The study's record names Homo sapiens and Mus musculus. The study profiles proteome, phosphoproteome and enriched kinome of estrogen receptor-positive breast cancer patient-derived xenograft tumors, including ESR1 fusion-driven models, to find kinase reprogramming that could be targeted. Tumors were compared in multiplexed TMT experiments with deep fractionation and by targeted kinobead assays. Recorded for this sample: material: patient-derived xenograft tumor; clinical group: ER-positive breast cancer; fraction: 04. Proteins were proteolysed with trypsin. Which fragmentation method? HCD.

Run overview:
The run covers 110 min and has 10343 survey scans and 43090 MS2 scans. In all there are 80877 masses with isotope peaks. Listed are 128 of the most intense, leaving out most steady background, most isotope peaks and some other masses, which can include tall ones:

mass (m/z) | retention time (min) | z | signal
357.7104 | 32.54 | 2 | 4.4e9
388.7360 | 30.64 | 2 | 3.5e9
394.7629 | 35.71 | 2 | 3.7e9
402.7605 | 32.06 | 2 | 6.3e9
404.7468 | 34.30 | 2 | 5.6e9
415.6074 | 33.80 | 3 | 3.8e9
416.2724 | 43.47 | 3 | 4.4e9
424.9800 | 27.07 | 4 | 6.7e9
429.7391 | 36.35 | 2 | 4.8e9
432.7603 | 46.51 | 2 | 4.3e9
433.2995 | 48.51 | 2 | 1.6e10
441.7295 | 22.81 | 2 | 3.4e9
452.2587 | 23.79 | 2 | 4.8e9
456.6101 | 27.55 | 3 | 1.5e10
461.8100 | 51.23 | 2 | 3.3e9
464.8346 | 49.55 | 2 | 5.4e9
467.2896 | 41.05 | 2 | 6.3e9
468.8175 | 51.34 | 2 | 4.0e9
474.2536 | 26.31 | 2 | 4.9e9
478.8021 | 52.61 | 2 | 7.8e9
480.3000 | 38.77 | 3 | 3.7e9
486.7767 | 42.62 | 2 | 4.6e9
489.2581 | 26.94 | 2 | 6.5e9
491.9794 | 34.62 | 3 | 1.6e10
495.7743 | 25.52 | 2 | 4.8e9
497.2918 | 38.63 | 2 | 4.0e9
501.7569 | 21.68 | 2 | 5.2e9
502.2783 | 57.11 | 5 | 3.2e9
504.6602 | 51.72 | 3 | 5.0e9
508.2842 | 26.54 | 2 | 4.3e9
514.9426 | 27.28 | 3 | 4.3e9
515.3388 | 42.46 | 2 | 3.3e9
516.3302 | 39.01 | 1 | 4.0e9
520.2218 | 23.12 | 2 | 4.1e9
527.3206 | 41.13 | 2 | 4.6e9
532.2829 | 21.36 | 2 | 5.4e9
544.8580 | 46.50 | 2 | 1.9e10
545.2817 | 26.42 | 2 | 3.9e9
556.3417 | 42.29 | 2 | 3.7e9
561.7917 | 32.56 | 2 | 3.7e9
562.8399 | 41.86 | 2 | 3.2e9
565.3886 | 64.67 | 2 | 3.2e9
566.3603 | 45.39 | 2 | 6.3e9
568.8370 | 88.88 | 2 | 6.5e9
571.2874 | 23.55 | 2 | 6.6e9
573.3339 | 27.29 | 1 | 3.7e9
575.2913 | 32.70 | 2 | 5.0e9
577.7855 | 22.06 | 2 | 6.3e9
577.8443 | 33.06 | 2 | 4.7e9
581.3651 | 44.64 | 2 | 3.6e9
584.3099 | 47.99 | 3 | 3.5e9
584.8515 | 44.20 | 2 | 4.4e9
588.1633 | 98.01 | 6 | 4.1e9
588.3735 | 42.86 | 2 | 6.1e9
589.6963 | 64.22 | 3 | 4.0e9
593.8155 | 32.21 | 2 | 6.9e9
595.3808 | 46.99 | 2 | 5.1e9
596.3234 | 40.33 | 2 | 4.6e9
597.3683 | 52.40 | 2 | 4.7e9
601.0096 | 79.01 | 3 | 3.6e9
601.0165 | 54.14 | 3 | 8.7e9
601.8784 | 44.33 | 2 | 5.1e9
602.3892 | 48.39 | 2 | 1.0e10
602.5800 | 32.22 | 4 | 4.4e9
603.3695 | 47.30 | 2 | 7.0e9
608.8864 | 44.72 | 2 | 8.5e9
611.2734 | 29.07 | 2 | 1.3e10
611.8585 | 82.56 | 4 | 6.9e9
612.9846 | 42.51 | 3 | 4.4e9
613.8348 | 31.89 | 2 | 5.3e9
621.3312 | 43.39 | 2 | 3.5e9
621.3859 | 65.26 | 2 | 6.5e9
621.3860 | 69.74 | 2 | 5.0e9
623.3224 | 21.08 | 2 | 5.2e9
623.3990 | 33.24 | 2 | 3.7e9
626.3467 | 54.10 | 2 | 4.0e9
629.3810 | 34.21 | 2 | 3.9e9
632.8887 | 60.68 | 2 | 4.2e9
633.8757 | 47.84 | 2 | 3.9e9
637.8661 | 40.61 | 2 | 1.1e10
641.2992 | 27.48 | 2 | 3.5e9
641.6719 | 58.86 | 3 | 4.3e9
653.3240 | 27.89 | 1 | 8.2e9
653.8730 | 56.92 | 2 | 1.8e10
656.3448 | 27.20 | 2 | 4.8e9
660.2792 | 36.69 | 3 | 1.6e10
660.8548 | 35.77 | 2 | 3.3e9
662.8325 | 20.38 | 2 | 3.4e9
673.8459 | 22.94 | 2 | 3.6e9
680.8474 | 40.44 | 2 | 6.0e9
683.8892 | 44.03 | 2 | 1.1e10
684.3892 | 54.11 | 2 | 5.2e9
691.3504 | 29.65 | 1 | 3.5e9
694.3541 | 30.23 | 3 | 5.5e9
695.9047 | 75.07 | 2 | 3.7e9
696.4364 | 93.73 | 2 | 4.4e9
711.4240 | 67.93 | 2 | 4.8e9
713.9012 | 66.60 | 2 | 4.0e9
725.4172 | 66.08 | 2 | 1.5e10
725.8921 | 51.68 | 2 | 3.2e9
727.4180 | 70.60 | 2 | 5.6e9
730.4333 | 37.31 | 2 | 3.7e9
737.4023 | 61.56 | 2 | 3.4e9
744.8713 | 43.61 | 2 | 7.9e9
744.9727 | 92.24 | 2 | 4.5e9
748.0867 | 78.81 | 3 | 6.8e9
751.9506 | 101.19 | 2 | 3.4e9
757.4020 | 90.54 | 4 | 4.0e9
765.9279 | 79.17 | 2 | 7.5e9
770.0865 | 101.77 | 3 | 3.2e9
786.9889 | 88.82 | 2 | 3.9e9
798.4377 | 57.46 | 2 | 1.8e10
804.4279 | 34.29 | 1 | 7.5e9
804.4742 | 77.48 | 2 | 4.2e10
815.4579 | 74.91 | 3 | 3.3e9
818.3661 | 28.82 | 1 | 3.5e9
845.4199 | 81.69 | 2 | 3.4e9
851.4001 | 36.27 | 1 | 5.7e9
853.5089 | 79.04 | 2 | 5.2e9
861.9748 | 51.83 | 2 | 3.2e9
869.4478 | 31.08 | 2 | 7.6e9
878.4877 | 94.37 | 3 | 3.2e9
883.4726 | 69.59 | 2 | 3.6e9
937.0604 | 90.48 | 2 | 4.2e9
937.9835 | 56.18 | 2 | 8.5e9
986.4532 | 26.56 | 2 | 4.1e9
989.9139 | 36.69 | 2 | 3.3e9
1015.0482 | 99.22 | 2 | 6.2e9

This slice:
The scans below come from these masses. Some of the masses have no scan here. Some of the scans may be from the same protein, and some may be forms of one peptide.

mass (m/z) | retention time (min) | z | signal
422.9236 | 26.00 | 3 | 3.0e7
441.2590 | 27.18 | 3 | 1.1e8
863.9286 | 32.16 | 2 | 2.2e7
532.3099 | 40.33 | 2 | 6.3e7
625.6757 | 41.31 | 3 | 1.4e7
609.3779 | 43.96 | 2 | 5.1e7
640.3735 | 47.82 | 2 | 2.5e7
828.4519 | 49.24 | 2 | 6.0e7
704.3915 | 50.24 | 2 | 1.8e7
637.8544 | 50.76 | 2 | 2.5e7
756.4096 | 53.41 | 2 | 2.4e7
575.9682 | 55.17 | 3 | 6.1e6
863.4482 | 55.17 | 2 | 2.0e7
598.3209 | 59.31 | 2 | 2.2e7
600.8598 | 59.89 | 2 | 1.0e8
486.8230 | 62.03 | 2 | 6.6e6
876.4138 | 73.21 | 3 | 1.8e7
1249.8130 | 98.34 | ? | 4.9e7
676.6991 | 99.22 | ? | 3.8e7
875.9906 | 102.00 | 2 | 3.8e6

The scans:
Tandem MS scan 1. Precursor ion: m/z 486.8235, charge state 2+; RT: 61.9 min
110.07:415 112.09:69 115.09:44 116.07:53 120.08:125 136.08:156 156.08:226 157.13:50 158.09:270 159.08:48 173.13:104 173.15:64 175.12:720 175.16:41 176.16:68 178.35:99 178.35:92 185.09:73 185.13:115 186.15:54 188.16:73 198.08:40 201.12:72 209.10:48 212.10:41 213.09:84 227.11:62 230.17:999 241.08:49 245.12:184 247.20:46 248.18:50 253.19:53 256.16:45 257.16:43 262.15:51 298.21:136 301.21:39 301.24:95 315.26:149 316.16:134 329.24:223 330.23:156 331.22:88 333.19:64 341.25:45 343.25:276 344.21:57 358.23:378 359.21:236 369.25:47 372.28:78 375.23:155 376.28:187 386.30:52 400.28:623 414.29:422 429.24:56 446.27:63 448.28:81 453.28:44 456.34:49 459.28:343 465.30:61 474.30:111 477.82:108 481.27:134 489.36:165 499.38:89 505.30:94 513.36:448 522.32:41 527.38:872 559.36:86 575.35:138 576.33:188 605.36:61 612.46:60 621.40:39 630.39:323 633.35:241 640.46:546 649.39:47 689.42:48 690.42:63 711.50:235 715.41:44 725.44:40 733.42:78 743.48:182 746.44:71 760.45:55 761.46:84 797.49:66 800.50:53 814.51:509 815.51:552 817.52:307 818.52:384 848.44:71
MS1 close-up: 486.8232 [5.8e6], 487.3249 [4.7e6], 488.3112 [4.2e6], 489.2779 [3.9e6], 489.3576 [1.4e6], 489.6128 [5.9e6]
Peptide call: [TMT6plex]-LALLASR
Confidence: 99%
Peak annotations: 230.17 (cleaved tag); 527.38 (b3); 175.12 (y1); 640.46 (b4); 414.29 (b2); 630.39 (y6); 343.25 (b1); 158.09 (y1-NH3); 711.50 (b5); 245.12 (y2-NH3); 315.26 (a1); 298.21 (ALL internal); 316.16 (y3-NH3); 477.82 (p-H2O++); 499.38 (a3); 559.36 (y5); 112.09 (immonium R-NH3); 333.19 (y3); 446.27 (y4); 612.46 (a4); 429.24 (y4-NH3); 386.30 (a2); 262.15 (y2); 369.25 (ALLA internal)

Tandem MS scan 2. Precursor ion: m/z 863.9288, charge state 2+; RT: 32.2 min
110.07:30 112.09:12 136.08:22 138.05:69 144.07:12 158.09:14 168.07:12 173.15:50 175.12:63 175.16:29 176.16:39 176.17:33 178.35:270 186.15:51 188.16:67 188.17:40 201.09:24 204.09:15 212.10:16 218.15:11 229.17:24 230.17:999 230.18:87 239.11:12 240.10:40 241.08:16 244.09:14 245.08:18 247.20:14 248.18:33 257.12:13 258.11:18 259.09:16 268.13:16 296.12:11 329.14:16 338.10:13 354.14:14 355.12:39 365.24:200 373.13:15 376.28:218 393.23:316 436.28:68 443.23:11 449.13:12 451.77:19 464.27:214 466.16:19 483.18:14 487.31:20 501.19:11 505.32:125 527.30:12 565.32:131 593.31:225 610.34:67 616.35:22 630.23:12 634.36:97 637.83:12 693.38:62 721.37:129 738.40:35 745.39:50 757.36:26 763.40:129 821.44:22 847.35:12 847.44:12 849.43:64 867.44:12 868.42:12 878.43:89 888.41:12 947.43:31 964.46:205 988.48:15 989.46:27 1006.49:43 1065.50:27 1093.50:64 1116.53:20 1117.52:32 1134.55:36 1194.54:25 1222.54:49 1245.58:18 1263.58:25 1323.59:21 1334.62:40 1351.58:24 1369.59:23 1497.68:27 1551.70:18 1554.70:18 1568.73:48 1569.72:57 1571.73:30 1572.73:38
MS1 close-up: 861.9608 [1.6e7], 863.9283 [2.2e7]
Peptide call: [TMT6plex]-YAEQQDEEEK[TMT6plex]
Confidence: 99%
Peak annotations: 230.17 (cleaved tag); 393.23 (b1); 593.31 (b3); 376.28 (y1); 464.27 (b2); 964.46 (b6); 365.24 (a1); 565.32 (a3); 721.37 (b4); 763.40 (y4); 505.32 (y2); 634.36 (y3); 878.43 (y5); 436.28 (a2); 849.43 (b5); 1093.50 (b7); 693.38 (a4); 745.39 (y4-H2O); 1222.54 (b8); 1006.49 (y6); 1334.62 (y9); 240.10 (EQ-H2O internal); 355.12 (QDE-H2O internal); 1134.55 (y7); 1117.52 (y7-NH3); 947.43 (b6-NH3); 989.46 (y6-NH3); 1065.50 (a7); 1194.54 (a8); 1263.58 (y8); 1351.58 (b9); 201.09 (AE internal); 136.08 (immonium Y); 821.44 (a5); 616.35 (y3-H2O); 1323.59 (a9); 1116.53 (y7-H2O); 487.31 (y2-H2O); 1245.58 (y8-H2O); 245.08 (DE internal); 258.11 (EQ internal); 259.09 (EE internal); 329.14 (AEQ internal); 241.08 (EE-H2O internal); 373.13 (QDE internal); 988.48 (y6-H2O); 244.09 (QD internal); 257.12 (QQ internal); 501.19 (EQQD internal)

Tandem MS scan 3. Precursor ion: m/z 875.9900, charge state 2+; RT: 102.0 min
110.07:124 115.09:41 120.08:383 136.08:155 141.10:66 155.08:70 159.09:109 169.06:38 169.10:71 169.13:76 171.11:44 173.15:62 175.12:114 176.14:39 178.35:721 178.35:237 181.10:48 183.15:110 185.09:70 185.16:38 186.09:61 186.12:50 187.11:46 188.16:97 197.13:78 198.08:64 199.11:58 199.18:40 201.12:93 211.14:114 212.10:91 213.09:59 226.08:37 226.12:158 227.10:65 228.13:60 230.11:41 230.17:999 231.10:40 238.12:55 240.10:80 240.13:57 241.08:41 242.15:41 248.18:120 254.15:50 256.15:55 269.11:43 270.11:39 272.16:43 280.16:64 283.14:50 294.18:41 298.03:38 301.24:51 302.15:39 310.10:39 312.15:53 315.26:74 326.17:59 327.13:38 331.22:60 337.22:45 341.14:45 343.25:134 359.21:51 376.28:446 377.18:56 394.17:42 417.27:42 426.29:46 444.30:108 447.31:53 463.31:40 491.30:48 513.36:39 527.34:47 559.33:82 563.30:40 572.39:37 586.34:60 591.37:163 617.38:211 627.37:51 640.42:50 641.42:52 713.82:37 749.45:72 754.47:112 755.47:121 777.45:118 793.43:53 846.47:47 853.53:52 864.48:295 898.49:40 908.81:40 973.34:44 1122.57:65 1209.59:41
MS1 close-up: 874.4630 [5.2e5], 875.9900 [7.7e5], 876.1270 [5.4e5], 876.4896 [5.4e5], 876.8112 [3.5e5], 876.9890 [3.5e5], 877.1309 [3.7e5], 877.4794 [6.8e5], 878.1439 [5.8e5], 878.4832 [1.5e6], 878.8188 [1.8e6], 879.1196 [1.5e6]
Peptide call: none found

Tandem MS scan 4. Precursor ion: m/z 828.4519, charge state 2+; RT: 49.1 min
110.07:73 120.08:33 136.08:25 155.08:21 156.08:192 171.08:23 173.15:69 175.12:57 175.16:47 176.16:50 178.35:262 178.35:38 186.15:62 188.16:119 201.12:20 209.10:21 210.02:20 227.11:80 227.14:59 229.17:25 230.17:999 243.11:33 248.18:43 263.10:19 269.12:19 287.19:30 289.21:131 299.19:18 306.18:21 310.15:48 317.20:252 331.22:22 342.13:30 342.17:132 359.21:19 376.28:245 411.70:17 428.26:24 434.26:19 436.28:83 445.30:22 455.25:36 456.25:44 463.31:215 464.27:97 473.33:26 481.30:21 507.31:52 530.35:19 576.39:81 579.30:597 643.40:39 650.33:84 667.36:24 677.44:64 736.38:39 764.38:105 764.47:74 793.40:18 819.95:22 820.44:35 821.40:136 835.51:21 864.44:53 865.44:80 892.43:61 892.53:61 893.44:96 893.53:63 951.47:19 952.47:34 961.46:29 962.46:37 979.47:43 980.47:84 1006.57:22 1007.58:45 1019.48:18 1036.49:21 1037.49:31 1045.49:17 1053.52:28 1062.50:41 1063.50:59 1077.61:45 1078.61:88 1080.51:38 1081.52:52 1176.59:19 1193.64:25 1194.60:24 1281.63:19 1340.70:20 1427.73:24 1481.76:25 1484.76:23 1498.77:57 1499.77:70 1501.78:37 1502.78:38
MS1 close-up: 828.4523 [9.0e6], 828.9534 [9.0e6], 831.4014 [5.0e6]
Peptide call: [TMT6plex]-SFDANGASTLSK[TMT6plex]
Confidence: 99%
Peak annotations: 230.17 (cleaved tag); 579.30 (b3); 317.20 (b1); 376.28 (y1); 463.31 (y2); 821.40 (b6); 289.21 (a1); 764.38 (b5); 464.27 (b2); 650.33 (b4); 436.28 (a2); 576.39 (y3); 764.47 (y5); 677.44 (y4); 893.53 (y7 13C); 892.53 (y7); 892.43 (b7); 864.44 (a7); 1077.61 (y9); 979.47 (b8); 1062.50 (b9-H2O); 736.38 (a5); 1080.51 (b9); 243.11 (ANG internal); 120.08 (immonium F); 961.46 (b8-H2O); 445.30 (y2-H2O); 1006.57 (y8); 835.51 (y6); 951.47 (a8); 793.40 (a6)

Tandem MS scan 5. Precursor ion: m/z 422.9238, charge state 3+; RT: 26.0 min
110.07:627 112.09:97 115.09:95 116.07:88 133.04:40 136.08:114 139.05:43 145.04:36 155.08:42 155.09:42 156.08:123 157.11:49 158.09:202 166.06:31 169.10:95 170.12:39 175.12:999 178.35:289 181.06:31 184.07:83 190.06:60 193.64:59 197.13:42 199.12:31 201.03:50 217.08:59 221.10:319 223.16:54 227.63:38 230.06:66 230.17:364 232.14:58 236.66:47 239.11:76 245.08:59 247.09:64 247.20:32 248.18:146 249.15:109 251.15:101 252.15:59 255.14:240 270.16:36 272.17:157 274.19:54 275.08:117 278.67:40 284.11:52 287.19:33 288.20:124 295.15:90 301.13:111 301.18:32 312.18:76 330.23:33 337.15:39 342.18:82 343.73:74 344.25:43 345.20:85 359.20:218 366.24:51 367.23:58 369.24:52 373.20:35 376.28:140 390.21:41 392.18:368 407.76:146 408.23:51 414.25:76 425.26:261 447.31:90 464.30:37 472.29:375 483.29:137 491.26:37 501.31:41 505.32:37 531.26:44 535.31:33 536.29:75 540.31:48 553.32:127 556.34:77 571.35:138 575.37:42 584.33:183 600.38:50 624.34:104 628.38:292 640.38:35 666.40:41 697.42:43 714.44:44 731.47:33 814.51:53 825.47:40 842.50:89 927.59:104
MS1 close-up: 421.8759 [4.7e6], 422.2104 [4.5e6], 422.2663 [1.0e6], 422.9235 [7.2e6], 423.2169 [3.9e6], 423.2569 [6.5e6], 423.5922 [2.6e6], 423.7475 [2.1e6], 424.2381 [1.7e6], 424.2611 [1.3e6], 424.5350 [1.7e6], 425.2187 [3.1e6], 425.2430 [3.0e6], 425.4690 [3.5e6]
Peptide call: [TMT6plex]-RNTLQLHR
Confidence: 99%
Peak annotations: 175.12 (y1); 110.07 (immonium H); 230.17 (cleaved tag); 425.26 (y3); 158.09 (y1-NH3); 584.33 (b3-NH3); 483.29 (b2-NH3); 553.32 (y4); 112.09 (immonium R-NH3); 295.15 (y2-NH3); 842.50 (b5); 312.18 (y2); 536.29 (y4-NH3); 193.64 (b1++); 814.51 (a5); 408.23 (y3-NH3); 157.11 (y1-H2O); 714.44 (b4); 697.42 (b4-NH3); 666.40 (y5); 825.47 (b5-NH3); 535.31 (y4-H2O); 301.18 (b3++)

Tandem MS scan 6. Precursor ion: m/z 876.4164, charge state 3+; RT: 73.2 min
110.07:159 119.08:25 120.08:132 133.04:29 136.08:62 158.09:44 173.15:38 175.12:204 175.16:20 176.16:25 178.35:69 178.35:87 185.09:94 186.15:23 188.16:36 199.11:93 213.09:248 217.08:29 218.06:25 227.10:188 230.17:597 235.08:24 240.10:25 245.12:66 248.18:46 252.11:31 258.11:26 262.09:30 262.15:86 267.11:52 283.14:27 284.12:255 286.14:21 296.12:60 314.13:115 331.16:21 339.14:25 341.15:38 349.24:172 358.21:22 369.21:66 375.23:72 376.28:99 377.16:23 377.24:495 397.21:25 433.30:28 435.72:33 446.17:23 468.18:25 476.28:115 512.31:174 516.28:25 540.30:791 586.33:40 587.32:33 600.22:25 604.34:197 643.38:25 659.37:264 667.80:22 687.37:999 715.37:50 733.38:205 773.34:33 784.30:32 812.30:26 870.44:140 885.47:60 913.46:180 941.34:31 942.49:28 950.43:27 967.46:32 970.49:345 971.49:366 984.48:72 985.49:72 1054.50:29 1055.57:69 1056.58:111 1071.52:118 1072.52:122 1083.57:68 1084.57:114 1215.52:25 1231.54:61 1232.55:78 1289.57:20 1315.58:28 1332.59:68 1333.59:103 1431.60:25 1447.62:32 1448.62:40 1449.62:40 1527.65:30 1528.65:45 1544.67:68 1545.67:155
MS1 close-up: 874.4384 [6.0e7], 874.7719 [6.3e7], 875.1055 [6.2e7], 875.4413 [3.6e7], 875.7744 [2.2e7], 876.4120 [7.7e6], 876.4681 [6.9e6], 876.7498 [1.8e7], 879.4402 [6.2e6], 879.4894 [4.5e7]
Peptide call: [TMT6plex]-FYFPEGLPDTC[Carbamidomethyl]SNHEQTLSR
Confidence: 99%
Peak annotations: 687.37 (b3); 540.30 (b2); 230.17 (cleaved tag); 377.24 (b1); 971.49 (b6 13C); 970.49 (b6); 659.37 (a3); 284.12 (PEG internal); 213.09 (PD internal); 733.38 (y6); 175.12 (y1); 604.34 (y5); 227.10 (PE internal); 913.46 (b5); 512.31 (a2); 349.24 (a1); 110.07 (immonium H); 870.44 (y7); 120.08 (immonium F); 1072.52 (y9 13C); 1071.52 (y9); 476.28 (y4); 314.13 (PDT internal); 1333.59 (y11 13C); 185.09 (PD-CO internal); 199.11 (PE-CO internal); 262.15 (y2); 1232.55 (y10 13C); 375.23 (y3); 984.48 (y8); 985.49 (y8 13C); 1055.57 (a7); 1332.59 (y11); 1544.67 (y13); 1083.57 (b7); 245.12 (y2-NH3); 136.08 (immonium Y); 1231.54 (y10); 296.12 (PDT-H2O internal); 885.47 (a5); 267.11 (HE internal); 715.37 (y6-H2O); 1528.65 (y13-NH3 13C); 158.09 (y1-NH3); 586.33 (y5-H2O); 1449.62 (y12 13C2); 1448.62 (y12 13C); 587.32 (y5-NH3); 435.72 (y7++); 967.46 (y8-NH3); 1447.62 (y12); 252.11 (NH internal); 262.09 (TC[Carbamidomethyl] internal); 1527.65 (y13-NH3); 133.04 (immonium C(cam)); 1054.50 (y9-NH3); 217.08 (DT internal); 942.49 (a6); 1315.58 (y11-NH3); 258.11 (EQ internal); 397.21 (PEGL internal); 339.14 (SNH internal); 240.10 (EQ-H2O internal); 468.18 (SNHE internal); 358.21 (y3-NH3)

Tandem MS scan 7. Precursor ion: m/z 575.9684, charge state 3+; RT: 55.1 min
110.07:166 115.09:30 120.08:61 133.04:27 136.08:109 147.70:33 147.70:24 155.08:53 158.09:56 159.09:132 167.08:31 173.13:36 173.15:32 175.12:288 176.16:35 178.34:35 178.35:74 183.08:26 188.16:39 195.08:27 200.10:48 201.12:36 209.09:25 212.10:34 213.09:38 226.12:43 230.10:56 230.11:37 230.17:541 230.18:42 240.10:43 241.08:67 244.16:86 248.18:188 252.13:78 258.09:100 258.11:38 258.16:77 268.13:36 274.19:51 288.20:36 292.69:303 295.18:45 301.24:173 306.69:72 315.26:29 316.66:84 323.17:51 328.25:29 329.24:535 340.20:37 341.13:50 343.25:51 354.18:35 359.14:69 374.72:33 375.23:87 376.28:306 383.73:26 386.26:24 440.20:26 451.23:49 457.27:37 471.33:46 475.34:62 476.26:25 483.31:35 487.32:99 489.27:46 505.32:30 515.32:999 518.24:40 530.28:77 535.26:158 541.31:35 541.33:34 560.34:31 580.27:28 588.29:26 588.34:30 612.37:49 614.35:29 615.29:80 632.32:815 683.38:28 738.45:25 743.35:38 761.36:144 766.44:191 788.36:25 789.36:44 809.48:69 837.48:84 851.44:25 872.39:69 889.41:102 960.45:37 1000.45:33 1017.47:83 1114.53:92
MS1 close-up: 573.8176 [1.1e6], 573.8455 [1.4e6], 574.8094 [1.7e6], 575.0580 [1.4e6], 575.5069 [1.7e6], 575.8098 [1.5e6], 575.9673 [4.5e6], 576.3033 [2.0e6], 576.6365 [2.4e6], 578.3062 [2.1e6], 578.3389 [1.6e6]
Peptide call: [TMT6plex]-VWPPGAQEPC[Carbamidomethyl]TVR
Confidence: 99%
Peak annotations: 515.32 (b2); 632.32 (y5); 230.17 (cleaved tag); 329.24 (b1); 175.12 (y1); 766.44 (b5); 301.24 (a1); 535.26 (y4); 761.36 (y6); 159.09 (immonium W); 889.41 (y7); 258.09 (PC[Carbamidomethyl] internal); 487.32 (a2); 1114.53 (y10); 375.23 (y3); 837.48 (b6); 316.66 (y5++); 1017.47 (y9); 615.29 (y5-NH3); 252.13 (PPG internal); 359.14 (PC[Carbamidomethyl]T internal); 809.48 (a6); 872.39 (y7-NH3); 158.09 (y1-NH3); 230.10 (PC[Carbamidomethyl]-CO internal); 155.08 (PG internal); 323.17 (PPGA internal); 274.19 (y2); 341.13 (PC[Carbamidomethyl]T-H2O internal); 451.23 (PPGAQ internal); 612.37 (b3); 200.10 (AQ internal); 240.10 (QE-H2O internal); 226.12 (PGA internal); 518.24 (y4-NH3); 258.11 (QE internal); 743.35 (y6-H2O); 230.11 (QE-CO internal); 960.45 (y8); 173.13 (TV-CO internal); 201.12 (TV internal); 354.18 (PGAQ internal); 1000.45 (y9-NH3); 580.27 (PPGAQE internal); 133.04 (immonium C(cam)); 738.45 (a5)

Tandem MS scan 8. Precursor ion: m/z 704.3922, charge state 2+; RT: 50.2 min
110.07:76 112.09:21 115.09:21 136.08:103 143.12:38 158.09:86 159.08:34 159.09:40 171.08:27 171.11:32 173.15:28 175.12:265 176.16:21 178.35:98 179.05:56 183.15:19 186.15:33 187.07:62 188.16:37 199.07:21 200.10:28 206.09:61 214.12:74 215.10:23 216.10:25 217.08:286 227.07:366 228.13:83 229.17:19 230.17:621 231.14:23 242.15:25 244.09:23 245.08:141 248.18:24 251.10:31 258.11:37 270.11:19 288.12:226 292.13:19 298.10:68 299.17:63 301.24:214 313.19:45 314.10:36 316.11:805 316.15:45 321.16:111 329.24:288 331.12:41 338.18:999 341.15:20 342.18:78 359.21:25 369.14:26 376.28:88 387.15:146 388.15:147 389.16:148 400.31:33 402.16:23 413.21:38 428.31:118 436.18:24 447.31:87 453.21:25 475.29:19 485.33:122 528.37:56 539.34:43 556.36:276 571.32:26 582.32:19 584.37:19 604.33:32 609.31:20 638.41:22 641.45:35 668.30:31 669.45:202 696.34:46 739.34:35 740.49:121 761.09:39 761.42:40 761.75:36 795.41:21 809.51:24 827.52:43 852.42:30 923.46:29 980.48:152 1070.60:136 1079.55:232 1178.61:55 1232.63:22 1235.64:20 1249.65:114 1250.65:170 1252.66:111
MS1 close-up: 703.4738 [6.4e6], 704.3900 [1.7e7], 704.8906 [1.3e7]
Peptide call: [TMT6plex]-VVGALASQDYR
Confidence: 99%
Peak annotations: 338.18 (y2); 230.17 (cleaved tag); 329.24 (b1); 556.36 (b4); 175.12 (y1); 1079.55 (y10); 301.24 (a1); 669.45 (b5); 980.48 (y9); 1070.60 (b9); 485.33 (b3); 740.49 (b6); 428.31 (b2); 321.16 (y2-NH3); 136.08 (immonium Y); 158.09 (y1-NH3); 228.13 (VGA internal); 528.37 (a4); 313.19 (GALA internal); 827.52 (b7); 331.12 (SQD internal); 641.45 (a5); 739.34 (y6); 400.31 (a2); 668.30 (y5); 852.42 (y7); 923.46 (y8); 242.15 (GAL internal); 453.21 (y3); 809.51 (b7-H2O); 436.18 (y3-NH3); 402.16 (ASQD internal); 112.09 (immonium R-NH3)

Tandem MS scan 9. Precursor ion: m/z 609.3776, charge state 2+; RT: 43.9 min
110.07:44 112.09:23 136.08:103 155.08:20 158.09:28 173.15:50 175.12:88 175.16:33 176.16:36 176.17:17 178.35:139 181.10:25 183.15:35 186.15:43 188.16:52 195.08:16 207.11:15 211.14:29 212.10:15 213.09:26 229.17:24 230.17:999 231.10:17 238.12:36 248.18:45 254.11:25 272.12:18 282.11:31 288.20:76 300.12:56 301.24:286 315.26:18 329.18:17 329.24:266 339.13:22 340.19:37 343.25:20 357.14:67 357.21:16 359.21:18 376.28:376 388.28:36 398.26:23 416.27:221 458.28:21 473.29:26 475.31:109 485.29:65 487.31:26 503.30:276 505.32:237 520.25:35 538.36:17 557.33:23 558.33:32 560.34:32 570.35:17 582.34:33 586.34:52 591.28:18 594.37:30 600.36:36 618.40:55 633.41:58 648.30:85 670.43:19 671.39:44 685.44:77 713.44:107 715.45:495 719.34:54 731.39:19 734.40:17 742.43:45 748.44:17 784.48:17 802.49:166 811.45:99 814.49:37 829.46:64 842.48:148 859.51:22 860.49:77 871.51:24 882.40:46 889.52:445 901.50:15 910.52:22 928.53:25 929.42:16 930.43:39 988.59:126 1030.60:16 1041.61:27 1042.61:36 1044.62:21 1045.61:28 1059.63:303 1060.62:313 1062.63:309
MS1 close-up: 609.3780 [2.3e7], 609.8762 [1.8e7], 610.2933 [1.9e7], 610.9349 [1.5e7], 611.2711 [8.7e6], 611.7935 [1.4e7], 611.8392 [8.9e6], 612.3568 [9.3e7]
Peptide call: [TMT6plex]-VSSPIEK[TMT6plex]
Confidence: 99%
Peak annotations: 230.17 (cleaved tag); 715.45 (y4); 889.52 (y6); 376.28 (y1); 301.24 (a1); 503.30 (b3); 329.24 (b1); 505.32 (y2); 416.27 (b2); 802.49 (y5); 842.48 (b6); 475.31 (a3); 713.44 (b5); 685.44 (a5); 485.29 (b3-H2O); 618.40 (y3); 814.49 (a6); 340.19 (PIE internal); 388.28 (a2); 600.36 (b4); 183.15 (PI-CO internal); 582.34 (b4-H2O); 211.14 (PI internal); 487.31 (y2-H2O); 254.11 (SSP-H2O internal); 871.51 (y6-H2O); 398.26 (b2-H2O); 272.12 (SSP internal); 784.48 (y5-H2O)

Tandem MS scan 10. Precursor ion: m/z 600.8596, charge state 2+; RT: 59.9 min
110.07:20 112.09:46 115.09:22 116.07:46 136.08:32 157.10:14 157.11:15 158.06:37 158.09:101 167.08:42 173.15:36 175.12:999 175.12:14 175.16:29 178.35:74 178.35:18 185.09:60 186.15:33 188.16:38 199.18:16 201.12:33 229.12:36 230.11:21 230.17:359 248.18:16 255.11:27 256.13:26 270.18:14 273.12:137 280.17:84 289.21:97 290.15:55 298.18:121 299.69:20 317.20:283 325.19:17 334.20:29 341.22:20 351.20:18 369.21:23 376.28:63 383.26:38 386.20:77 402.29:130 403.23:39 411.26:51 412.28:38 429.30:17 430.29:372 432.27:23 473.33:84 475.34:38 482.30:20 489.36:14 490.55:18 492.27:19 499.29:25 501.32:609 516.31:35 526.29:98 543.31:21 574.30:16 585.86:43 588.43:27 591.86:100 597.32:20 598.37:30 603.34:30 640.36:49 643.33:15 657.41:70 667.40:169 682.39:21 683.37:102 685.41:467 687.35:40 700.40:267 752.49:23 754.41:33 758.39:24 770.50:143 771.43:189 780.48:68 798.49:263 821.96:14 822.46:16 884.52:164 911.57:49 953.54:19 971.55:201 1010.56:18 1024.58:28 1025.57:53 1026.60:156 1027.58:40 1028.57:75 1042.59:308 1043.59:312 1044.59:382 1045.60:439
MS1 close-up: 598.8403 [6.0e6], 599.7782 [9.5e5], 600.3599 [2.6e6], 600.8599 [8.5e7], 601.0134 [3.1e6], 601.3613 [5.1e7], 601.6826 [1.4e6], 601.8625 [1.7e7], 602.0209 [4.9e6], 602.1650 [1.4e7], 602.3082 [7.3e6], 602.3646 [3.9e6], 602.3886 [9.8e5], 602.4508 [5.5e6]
Peptide call: [TMT6plex]-SLAPSLLDR
Confidence: 50%
Could also be: [TMT6plex]-SLAPSILDR (50%)
I/L variants: identical fragment masses.
Peak annotations (first sequence): 175.12 (y1); 501.32 (b3); 685.41 (b5); 430.29 (b2); 230.17 (cleaved tag); 317.20 (b1); 700.40 (y6); 798.49 (b6); 771.43 (y7); 667.40 (b5-H2O); 884.52 (y8); 1026.60 (b8); 770.50 (a6); 273.12 (y2-NH3); 402.29 (a2); 298.18 (PSL internal); 683.37 (y6-NH3); 158.09 (y1-NH3); 591.86 (p-H2O++); 526.29 (PSLLD internal); 289.21 (a1); 280.17 (PSL-H2O internal); 473.33 (a3); 386.20 (y3-NH3); 657.41 (a5); 780.48 (b6-H2O); 185.09 (PS internal); 290.15 (y2); 411.26 (PSLL internal); 911.57 (b7); 112.09 (immonium R-NH3); 167.08 (PS-H2O internal); 403.23 (y3); 412.28 (b2-H2O); 229.12 (LD internal); 516.31 (y4); 754.41 (y7-NH3); 201.12 (SL internal); 598.37 (b4); 603.34 (y5); 256.13 (APS internal); 499.29 (y4-NH3); 369.21 (LAPS internal); 682.39 (y6-H2O); 157.11 (y1-H2O); 157.10 (PS-CO internal)

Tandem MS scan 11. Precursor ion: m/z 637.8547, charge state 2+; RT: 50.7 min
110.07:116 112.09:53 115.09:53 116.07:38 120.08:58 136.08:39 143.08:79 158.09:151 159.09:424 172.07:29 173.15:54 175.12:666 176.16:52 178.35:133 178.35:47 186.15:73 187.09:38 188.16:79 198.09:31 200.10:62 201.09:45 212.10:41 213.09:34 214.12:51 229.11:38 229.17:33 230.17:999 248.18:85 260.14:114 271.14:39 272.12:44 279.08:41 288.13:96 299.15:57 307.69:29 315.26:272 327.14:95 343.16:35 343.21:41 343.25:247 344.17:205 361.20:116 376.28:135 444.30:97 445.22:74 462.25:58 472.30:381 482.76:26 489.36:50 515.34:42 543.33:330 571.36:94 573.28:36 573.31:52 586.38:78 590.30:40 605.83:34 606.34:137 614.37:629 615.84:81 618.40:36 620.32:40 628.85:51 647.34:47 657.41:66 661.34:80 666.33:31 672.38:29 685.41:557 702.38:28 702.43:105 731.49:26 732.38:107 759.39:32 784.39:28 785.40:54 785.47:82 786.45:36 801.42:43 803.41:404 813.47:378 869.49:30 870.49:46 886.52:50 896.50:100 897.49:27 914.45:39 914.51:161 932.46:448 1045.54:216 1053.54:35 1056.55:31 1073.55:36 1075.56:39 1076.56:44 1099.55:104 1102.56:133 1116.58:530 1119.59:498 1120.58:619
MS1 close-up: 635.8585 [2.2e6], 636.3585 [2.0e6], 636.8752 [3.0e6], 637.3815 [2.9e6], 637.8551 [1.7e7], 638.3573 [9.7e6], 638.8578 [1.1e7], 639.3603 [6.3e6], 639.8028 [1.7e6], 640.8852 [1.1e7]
Peptide call: [TMT6plex]-LEAAAQTWR
Confidence: 99%
Peak annotations: 230.17 (cleaved tag); 175.12 (y1); 614.37 (b4); 685.41 (b5); 932.46 (y8); 159.09 (immonium W); 803.41 (y7); 472.30 (b2); 813.47 (b6); 543.33 (b3); 315.26 (a1); 343.25 (b1); 344.17 (y2-NH3); 914.51 (b7); 158.09 (y1-NH3); 361.20 (y2); 260.14 (TW-CO internal); 732.38 (y6); 896.50 (b7-H2O); 444.30 (a2); 288.13 (TW internal); 785.47 (a6); 661.34 (y5); 143.08 (AA internal); 586.38 (a4); 445.22 (y3-NH3); 657.41 (a5); 200.10 (AQ internal); 462.25 (y3); 785.40 (y7-H2O); 115.09 (AA-CO internal); 112.09 (immonium R-NH3); 214.12 (AAA internal); 628.85 (p-H2O++); 886.52 (a7); 201.09 (EA internal); 272.12 (EAA internal); 515.34 (a3); 590.30 (y4); 914.45 (y8-H2O); 271.14 (AAQ internal); 573.28 (y4-NH3); 343.16 (EAAA internal); 897.49 (b7-NH3)

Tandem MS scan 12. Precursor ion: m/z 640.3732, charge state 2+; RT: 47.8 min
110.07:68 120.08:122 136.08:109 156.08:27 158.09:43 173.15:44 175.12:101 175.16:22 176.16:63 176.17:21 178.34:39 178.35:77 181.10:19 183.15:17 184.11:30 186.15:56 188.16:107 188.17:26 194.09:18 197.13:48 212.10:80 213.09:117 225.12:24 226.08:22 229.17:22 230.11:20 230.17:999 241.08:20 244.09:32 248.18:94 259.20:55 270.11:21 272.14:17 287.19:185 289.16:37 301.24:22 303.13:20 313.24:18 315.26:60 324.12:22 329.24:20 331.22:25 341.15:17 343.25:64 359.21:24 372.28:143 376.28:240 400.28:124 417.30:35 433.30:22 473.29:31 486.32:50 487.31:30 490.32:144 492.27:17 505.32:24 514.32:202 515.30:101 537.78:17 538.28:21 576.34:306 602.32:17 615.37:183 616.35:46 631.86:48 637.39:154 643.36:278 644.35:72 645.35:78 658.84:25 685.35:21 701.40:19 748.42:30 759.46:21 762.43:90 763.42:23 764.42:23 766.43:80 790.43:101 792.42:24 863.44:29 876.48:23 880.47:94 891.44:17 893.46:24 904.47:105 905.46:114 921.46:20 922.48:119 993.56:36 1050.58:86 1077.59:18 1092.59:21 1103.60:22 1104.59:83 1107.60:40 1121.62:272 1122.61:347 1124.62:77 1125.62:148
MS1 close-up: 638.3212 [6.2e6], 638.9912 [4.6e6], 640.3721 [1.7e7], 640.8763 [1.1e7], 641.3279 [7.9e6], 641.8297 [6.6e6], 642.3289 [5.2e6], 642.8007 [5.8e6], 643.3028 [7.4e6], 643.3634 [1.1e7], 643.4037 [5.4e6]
Peptide call: [TMT6plex]-GLNEFNK[TMT6plex]
Confidence: 99%
Peak annotations: 230.17 (cleaved tag); 643.36 (b4); 376.28 (y1); 514.32 (b3); 287.19 (b1); 615.37 (a4); 637.39 (y3); 490.32 (y2); 372.28 (a2); 400.28 (b2); 120.08 (immonium F); 904.47 (b6); 790.43 (b5); 880.47 (y5); 762.43 (a5); 766.43 (y4); 259.20 (a1); 486.32 (a3); 631.86 (p-NH3++); 993.56 (y6); 473.29 (y2-NH3); 748.42 (y4-H2O); 863.44 (y5-NH3); 876.48 (a6)

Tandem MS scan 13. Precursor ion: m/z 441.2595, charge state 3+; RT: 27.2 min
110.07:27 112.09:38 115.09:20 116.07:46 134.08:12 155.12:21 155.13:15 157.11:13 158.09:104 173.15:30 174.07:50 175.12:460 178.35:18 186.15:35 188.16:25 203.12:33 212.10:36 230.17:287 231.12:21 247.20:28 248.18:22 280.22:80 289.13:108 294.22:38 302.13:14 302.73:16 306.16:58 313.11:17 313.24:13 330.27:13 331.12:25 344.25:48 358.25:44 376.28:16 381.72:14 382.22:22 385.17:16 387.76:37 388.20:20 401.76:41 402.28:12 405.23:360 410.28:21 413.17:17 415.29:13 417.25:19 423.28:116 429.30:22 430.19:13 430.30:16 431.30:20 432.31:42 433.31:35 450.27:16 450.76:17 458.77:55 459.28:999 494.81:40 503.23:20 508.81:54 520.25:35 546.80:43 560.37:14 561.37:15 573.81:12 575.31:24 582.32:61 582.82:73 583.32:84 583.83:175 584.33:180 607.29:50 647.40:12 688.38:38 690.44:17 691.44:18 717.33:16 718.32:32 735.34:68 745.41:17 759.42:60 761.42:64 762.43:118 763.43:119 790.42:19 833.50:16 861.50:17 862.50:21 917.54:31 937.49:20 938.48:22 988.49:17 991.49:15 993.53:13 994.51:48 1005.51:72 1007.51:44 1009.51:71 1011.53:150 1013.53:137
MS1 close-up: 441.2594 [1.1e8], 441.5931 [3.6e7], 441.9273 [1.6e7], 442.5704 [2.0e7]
Peptide call: [TMT6plex]-K[TMT6plex]QSDVMR
Confidence: 99%
Peak annotations: 459.28 (b4++); 175.12 (y1); 405.23 (y3); 230.17 (cleaved tag); 289.13 (y2-NH3); 158.09 (y1-NH3); 735.34 (y6); 306.16 (y2); 508.81 (b5++); 607.29 (y5); 358.25 (b2++); 401.76 (b3++); 294.22 (b1++); 112.09 (immonium R-NH3); 520.25 (y4); 203.12 (VM-CO internal); 718.32 (y6-NH3); 917.54 (b4); 331.12 (QSD internal); 231.12 (VM internal); 388.20 (y3-NH3); 503.23 (y4-NH3); 313.11 (QSD-H2O internal); 450.76 (b4-NH3++); 717.33 (y6-H2O); 450.27 (b4-H2O++); 302.13 (SDV internal); 430.19 (QSDV internal); 157.11 (y1-H2O)

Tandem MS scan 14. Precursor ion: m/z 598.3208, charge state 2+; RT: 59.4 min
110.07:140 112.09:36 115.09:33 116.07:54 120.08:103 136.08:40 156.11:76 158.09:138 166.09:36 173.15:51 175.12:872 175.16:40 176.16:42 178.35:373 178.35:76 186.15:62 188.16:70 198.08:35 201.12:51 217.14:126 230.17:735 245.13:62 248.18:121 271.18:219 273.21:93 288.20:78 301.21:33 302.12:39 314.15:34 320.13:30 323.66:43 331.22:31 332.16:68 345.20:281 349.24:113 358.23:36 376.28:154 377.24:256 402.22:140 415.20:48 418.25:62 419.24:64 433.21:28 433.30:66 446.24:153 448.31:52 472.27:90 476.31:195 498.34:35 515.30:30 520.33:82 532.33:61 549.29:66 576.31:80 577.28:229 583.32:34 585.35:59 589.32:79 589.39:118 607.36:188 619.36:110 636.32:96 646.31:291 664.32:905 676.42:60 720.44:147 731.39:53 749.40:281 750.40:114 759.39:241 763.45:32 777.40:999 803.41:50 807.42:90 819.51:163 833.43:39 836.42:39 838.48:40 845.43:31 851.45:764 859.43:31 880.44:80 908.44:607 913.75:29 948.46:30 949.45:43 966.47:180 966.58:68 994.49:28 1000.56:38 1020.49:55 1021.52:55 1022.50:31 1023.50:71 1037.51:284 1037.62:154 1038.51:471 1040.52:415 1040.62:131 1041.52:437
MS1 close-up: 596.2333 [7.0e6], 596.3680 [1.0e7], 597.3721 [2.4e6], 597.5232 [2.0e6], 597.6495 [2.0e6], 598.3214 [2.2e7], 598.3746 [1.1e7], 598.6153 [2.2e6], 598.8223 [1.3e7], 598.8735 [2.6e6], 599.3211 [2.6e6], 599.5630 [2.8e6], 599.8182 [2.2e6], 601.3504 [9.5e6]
Peptide call: [TMT6plex]-DTMSLMIR
Confidence: 99%
Peak annotations: 777.40 (b5); 664.32 (b4); 175.12 (y1); 851.45 (y7); 230.17 (cleaved tag); 908.44 (b6); 646.31 (b4-H2O); 345.20 (b1); 749.40 (a5); 759.39 (b5-H2O); 577.28 (b3); 271.18 (y2-NH3); 446.24 (b2); 402.22 (y3-NH3); 158.09 (y1-NH3); 217.14 (LM-CO internal); 750.40 (y6); 619.36 (y5); 636.32 (a4); 880.44 (a6); 589.32 (p-H2O++); 288.20 (y2); 332.16 (MSL internal); 549.29 (a3); 419.24 (y3); 245.13 (LM internal); 418.25 (a2); 532.33 (y4); 1021.52 (b7); 201.12 (SL internal); 833.43 (y7-H2O); 302.12 (TMS-H2O internal); 112.09 (immonium R-NH3); 314.15 (MSL-H2O internal); 320.13 (TMS internal); 515.30 (y4-NH3); 433.21 (TMSL internal)

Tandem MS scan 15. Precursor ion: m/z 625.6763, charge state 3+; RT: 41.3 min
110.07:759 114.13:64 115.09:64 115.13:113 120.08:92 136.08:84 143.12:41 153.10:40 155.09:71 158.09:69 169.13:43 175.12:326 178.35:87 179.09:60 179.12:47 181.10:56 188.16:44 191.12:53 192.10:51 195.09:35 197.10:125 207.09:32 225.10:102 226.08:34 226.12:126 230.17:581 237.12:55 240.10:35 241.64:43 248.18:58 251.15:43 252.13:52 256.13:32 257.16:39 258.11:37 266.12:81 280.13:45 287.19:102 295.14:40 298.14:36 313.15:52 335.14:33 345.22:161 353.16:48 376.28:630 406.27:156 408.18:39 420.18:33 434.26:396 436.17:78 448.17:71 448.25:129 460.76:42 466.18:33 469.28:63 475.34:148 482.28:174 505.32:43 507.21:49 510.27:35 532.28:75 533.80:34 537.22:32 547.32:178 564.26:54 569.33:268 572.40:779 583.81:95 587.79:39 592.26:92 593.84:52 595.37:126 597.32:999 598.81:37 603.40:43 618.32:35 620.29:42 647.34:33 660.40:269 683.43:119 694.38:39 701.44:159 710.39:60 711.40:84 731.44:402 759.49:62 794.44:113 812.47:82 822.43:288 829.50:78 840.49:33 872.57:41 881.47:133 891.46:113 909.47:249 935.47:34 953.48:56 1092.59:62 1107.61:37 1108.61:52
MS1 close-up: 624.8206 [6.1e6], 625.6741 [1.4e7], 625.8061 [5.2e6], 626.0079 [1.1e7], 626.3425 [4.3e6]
Peptide call: [TMT6plex]-GFYPQSHQEPVK[TMT6plex]
Confidence: 99%
Peak annotations: 597.32 (b3); 572.40 (y3); 110.07 (immonium H); 376.28 (y1); 230.17 (cleaved tag); 434.26 (b2); 822.43 (b5); 569.33 (a3); 909.47 (b6); 701.44 (y4); 406.27 (a2); 475.34 (y2); 881.47 (a6); 226.12 (PQ internal); 197.10 (SH-CO internal); 683.43 (y4-H2O); 794.44 (a5); 891.46 (b6-H2O); 225.10 (SH internal); 287.19 (b1); 120.08 (immonium F); 136.08 (immonium Y); 812.47 (y5-NH3); 266.12 (HQ internal); 829.50 (y5); 313.15 (PQS internal); 353.16 (QSH internal); 295.14 (PQS-H2O internal); 587.79 (b8++); 694.38 (b4); 258.11 (QE internal); 240.10 (QE-H2O internal); 207.09 (SH-H2O internal)

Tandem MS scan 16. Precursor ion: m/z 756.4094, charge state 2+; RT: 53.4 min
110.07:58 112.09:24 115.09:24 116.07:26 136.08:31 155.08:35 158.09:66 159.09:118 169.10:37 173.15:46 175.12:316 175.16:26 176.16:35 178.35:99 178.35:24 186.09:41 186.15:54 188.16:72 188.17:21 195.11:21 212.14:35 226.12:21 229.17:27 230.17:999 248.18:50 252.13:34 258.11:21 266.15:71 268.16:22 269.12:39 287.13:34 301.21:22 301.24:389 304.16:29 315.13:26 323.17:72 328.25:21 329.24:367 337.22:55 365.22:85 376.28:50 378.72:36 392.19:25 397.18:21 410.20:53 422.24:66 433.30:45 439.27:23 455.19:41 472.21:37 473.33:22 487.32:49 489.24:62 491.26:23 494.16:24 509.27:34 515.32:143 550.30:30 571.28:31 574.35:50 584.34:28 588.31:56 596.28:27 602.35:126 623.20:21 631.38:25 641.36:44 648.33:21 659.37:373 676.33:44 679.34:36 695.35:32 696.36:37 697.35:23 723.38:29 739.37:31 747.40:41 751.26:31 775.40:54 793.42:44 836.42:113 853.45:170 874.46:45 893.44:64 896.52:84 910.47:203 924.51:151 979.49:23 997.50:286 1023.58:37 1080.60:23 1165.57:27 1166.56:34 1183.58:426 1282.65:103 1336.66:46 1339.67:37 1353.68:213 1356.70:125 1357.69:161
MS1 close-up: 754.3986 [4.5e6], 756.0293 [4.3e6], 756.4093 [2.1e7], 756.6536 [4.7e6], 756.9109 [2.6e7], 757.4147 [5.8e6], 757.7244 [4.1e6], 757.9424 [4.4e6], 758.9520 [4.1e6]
Peptide call: [TMT6plex]-VWSGPPAVGQER
Confidence: 99%
Peak annotations: 230.17 (cleaved tag); 1183.58 (y11); 301.24 (a1); 659.37 (b4); 329.24 (b1); 175.12 (y1); 997.50 (y10); 910.47 (y9); 853.45 (y8); 924.51 (b7); 515.32 (b2); 602.35 (b3); 159.09 (immonium W); 836.42 (y8-NH3); 365.22 (PPAV internal); 896.52 (a7); 323.17 (GPPA internal); 266.15 (PPA internal); 158.09 (y1-NH3); 422.24 (PPAVG internal); 893.44 (y9-NH3); 489.24 (y4); 588.31 (y5); 574.35 (a3); 487.32 (a2); 641.36 (b4-H2O); 747.40 (p-H2O++); 186.09 (GQ internal); 1023.58 (b8); 169.10 (PA internal); 472.21 (y4-NH3); 155.08 (GP internal); 252.13 (GPP internal); 1166.56 (y11-NH3); 287.13 (y2-NH3); 571.28 (y5-NH3); 739.37 (y7-NH3); 550.30 (PPAVGQ internal); 304.16 (y2); 584.34 (b3-H2O); 1165.57 (y11-H2O); 315.13 (GQE internal); 631.38 (a4); 112.09 (immonium R-NH3); 1080.60 (b9); 979.49 (y10-H2O); 268.16 (PAV internal); 258.11 (QE internal); 195.11 (PP internal)

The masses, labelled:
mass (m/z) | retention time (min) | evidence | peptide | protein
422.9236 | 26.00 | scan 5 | [TMT6plex]-RNTLQLHR | RPL15
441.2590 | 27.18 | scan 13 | [TMT6plex]-K[TMT6plex]QSDVMR | RPL15
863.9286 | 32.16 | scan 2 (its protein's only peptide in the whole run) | [TMT6plex]-YAEQQDEEEK[TMT6plex] | Dhx29 (rests on one peptide)
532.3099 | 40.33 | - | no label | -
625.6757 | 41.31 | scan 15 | [TMT6plex]-GFYPQSHQEPVK[TMT6plex] | ATXN1L
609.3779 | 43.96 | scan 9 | [TMT6plex]-VSSPIEK[TMT6plex] | PPP2R3A
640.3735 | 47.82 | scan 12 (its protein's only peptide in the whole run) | [TMT6plex]-GLNEFNK[TMT6plex] | NEK9 (rests on one peptide)
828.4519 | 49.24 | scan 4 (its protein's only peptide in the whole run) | [TMT6plex]-SFDANGASTLSK[TMT6plex] | WAC (rests on one peptide)
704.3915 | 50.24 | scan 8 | [TMT6plex]-VVGALASQDYR | ATXN1L
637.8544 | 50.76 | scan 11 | [TMT6plex]-LEAAAQTWR | GTF3C5
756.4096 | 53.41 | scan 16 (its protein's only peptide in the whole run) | [TMT6plex]-VWSGPPAVGQER | RBSN (rests on one peptide)
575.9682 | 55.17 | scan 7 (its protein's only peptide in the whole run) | [TMT6plex]-VWPPGAQEPC[Carbamidomethyl]TVR | NAPRT (rests on one peptide)
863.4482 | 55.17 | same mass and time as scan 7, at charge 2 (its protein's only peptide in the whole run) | [TMT6plex]-VWPPGAQEPC[Carbamidomethyl]TVR | NAPRT (rests on one peptide)
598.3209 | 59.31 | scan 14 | [TMT6plex]-DTMSLMIR | GTF3C5
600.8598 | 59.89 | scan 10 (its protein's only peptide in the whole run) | [TMT6plex]-SLAPSLLDR (I or L uncertain) | TMEM167A (rests on one peptide)
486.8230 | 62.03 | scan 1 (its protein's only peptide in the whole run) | [TMT6plex]-LALLASR | Sgpp1 (rests on one peptide)
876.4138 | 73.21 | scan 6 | [TMT6plex]-FYFPEGLPDTC[Carbamidomethyl]SNHEQTLSR | PPP2R3A
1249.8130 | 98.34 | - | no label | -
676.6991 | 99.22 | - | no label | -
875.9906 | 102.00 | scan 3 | no label | -

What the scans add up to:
- Scans 5 and 13: 2 peptides of Large ribosomal subunit protein eL15 (RPL15, P61313, Homo sapiens). These scans cover residues 14-20 and 195-202 of its 204 residues.
- Scans 6 and 9: 2 peptides of Serine/threonine-protein phosphatase 2A regulatory subunit B'' subunit alpha (PPP2R3A, Q06190, Homo sapiens). These scans cover residues 560-566 and 712-731 of its 1150 residues.
- Scans 8 and 15: 2 peptides of Ataxin-1-like (ATXN1L, P0C7T5, Homo sapiens). These scans cover residues 340-350 and 394-405 of its 689 residues.
- Scans 11 and 14: 2 peptides of General transcription factor 3C polypeptide 5 (GTF3C5, Q9Y5Q8, Homo sapiens). These scans cover residues 231-239 and 449-456 of its 519 residues.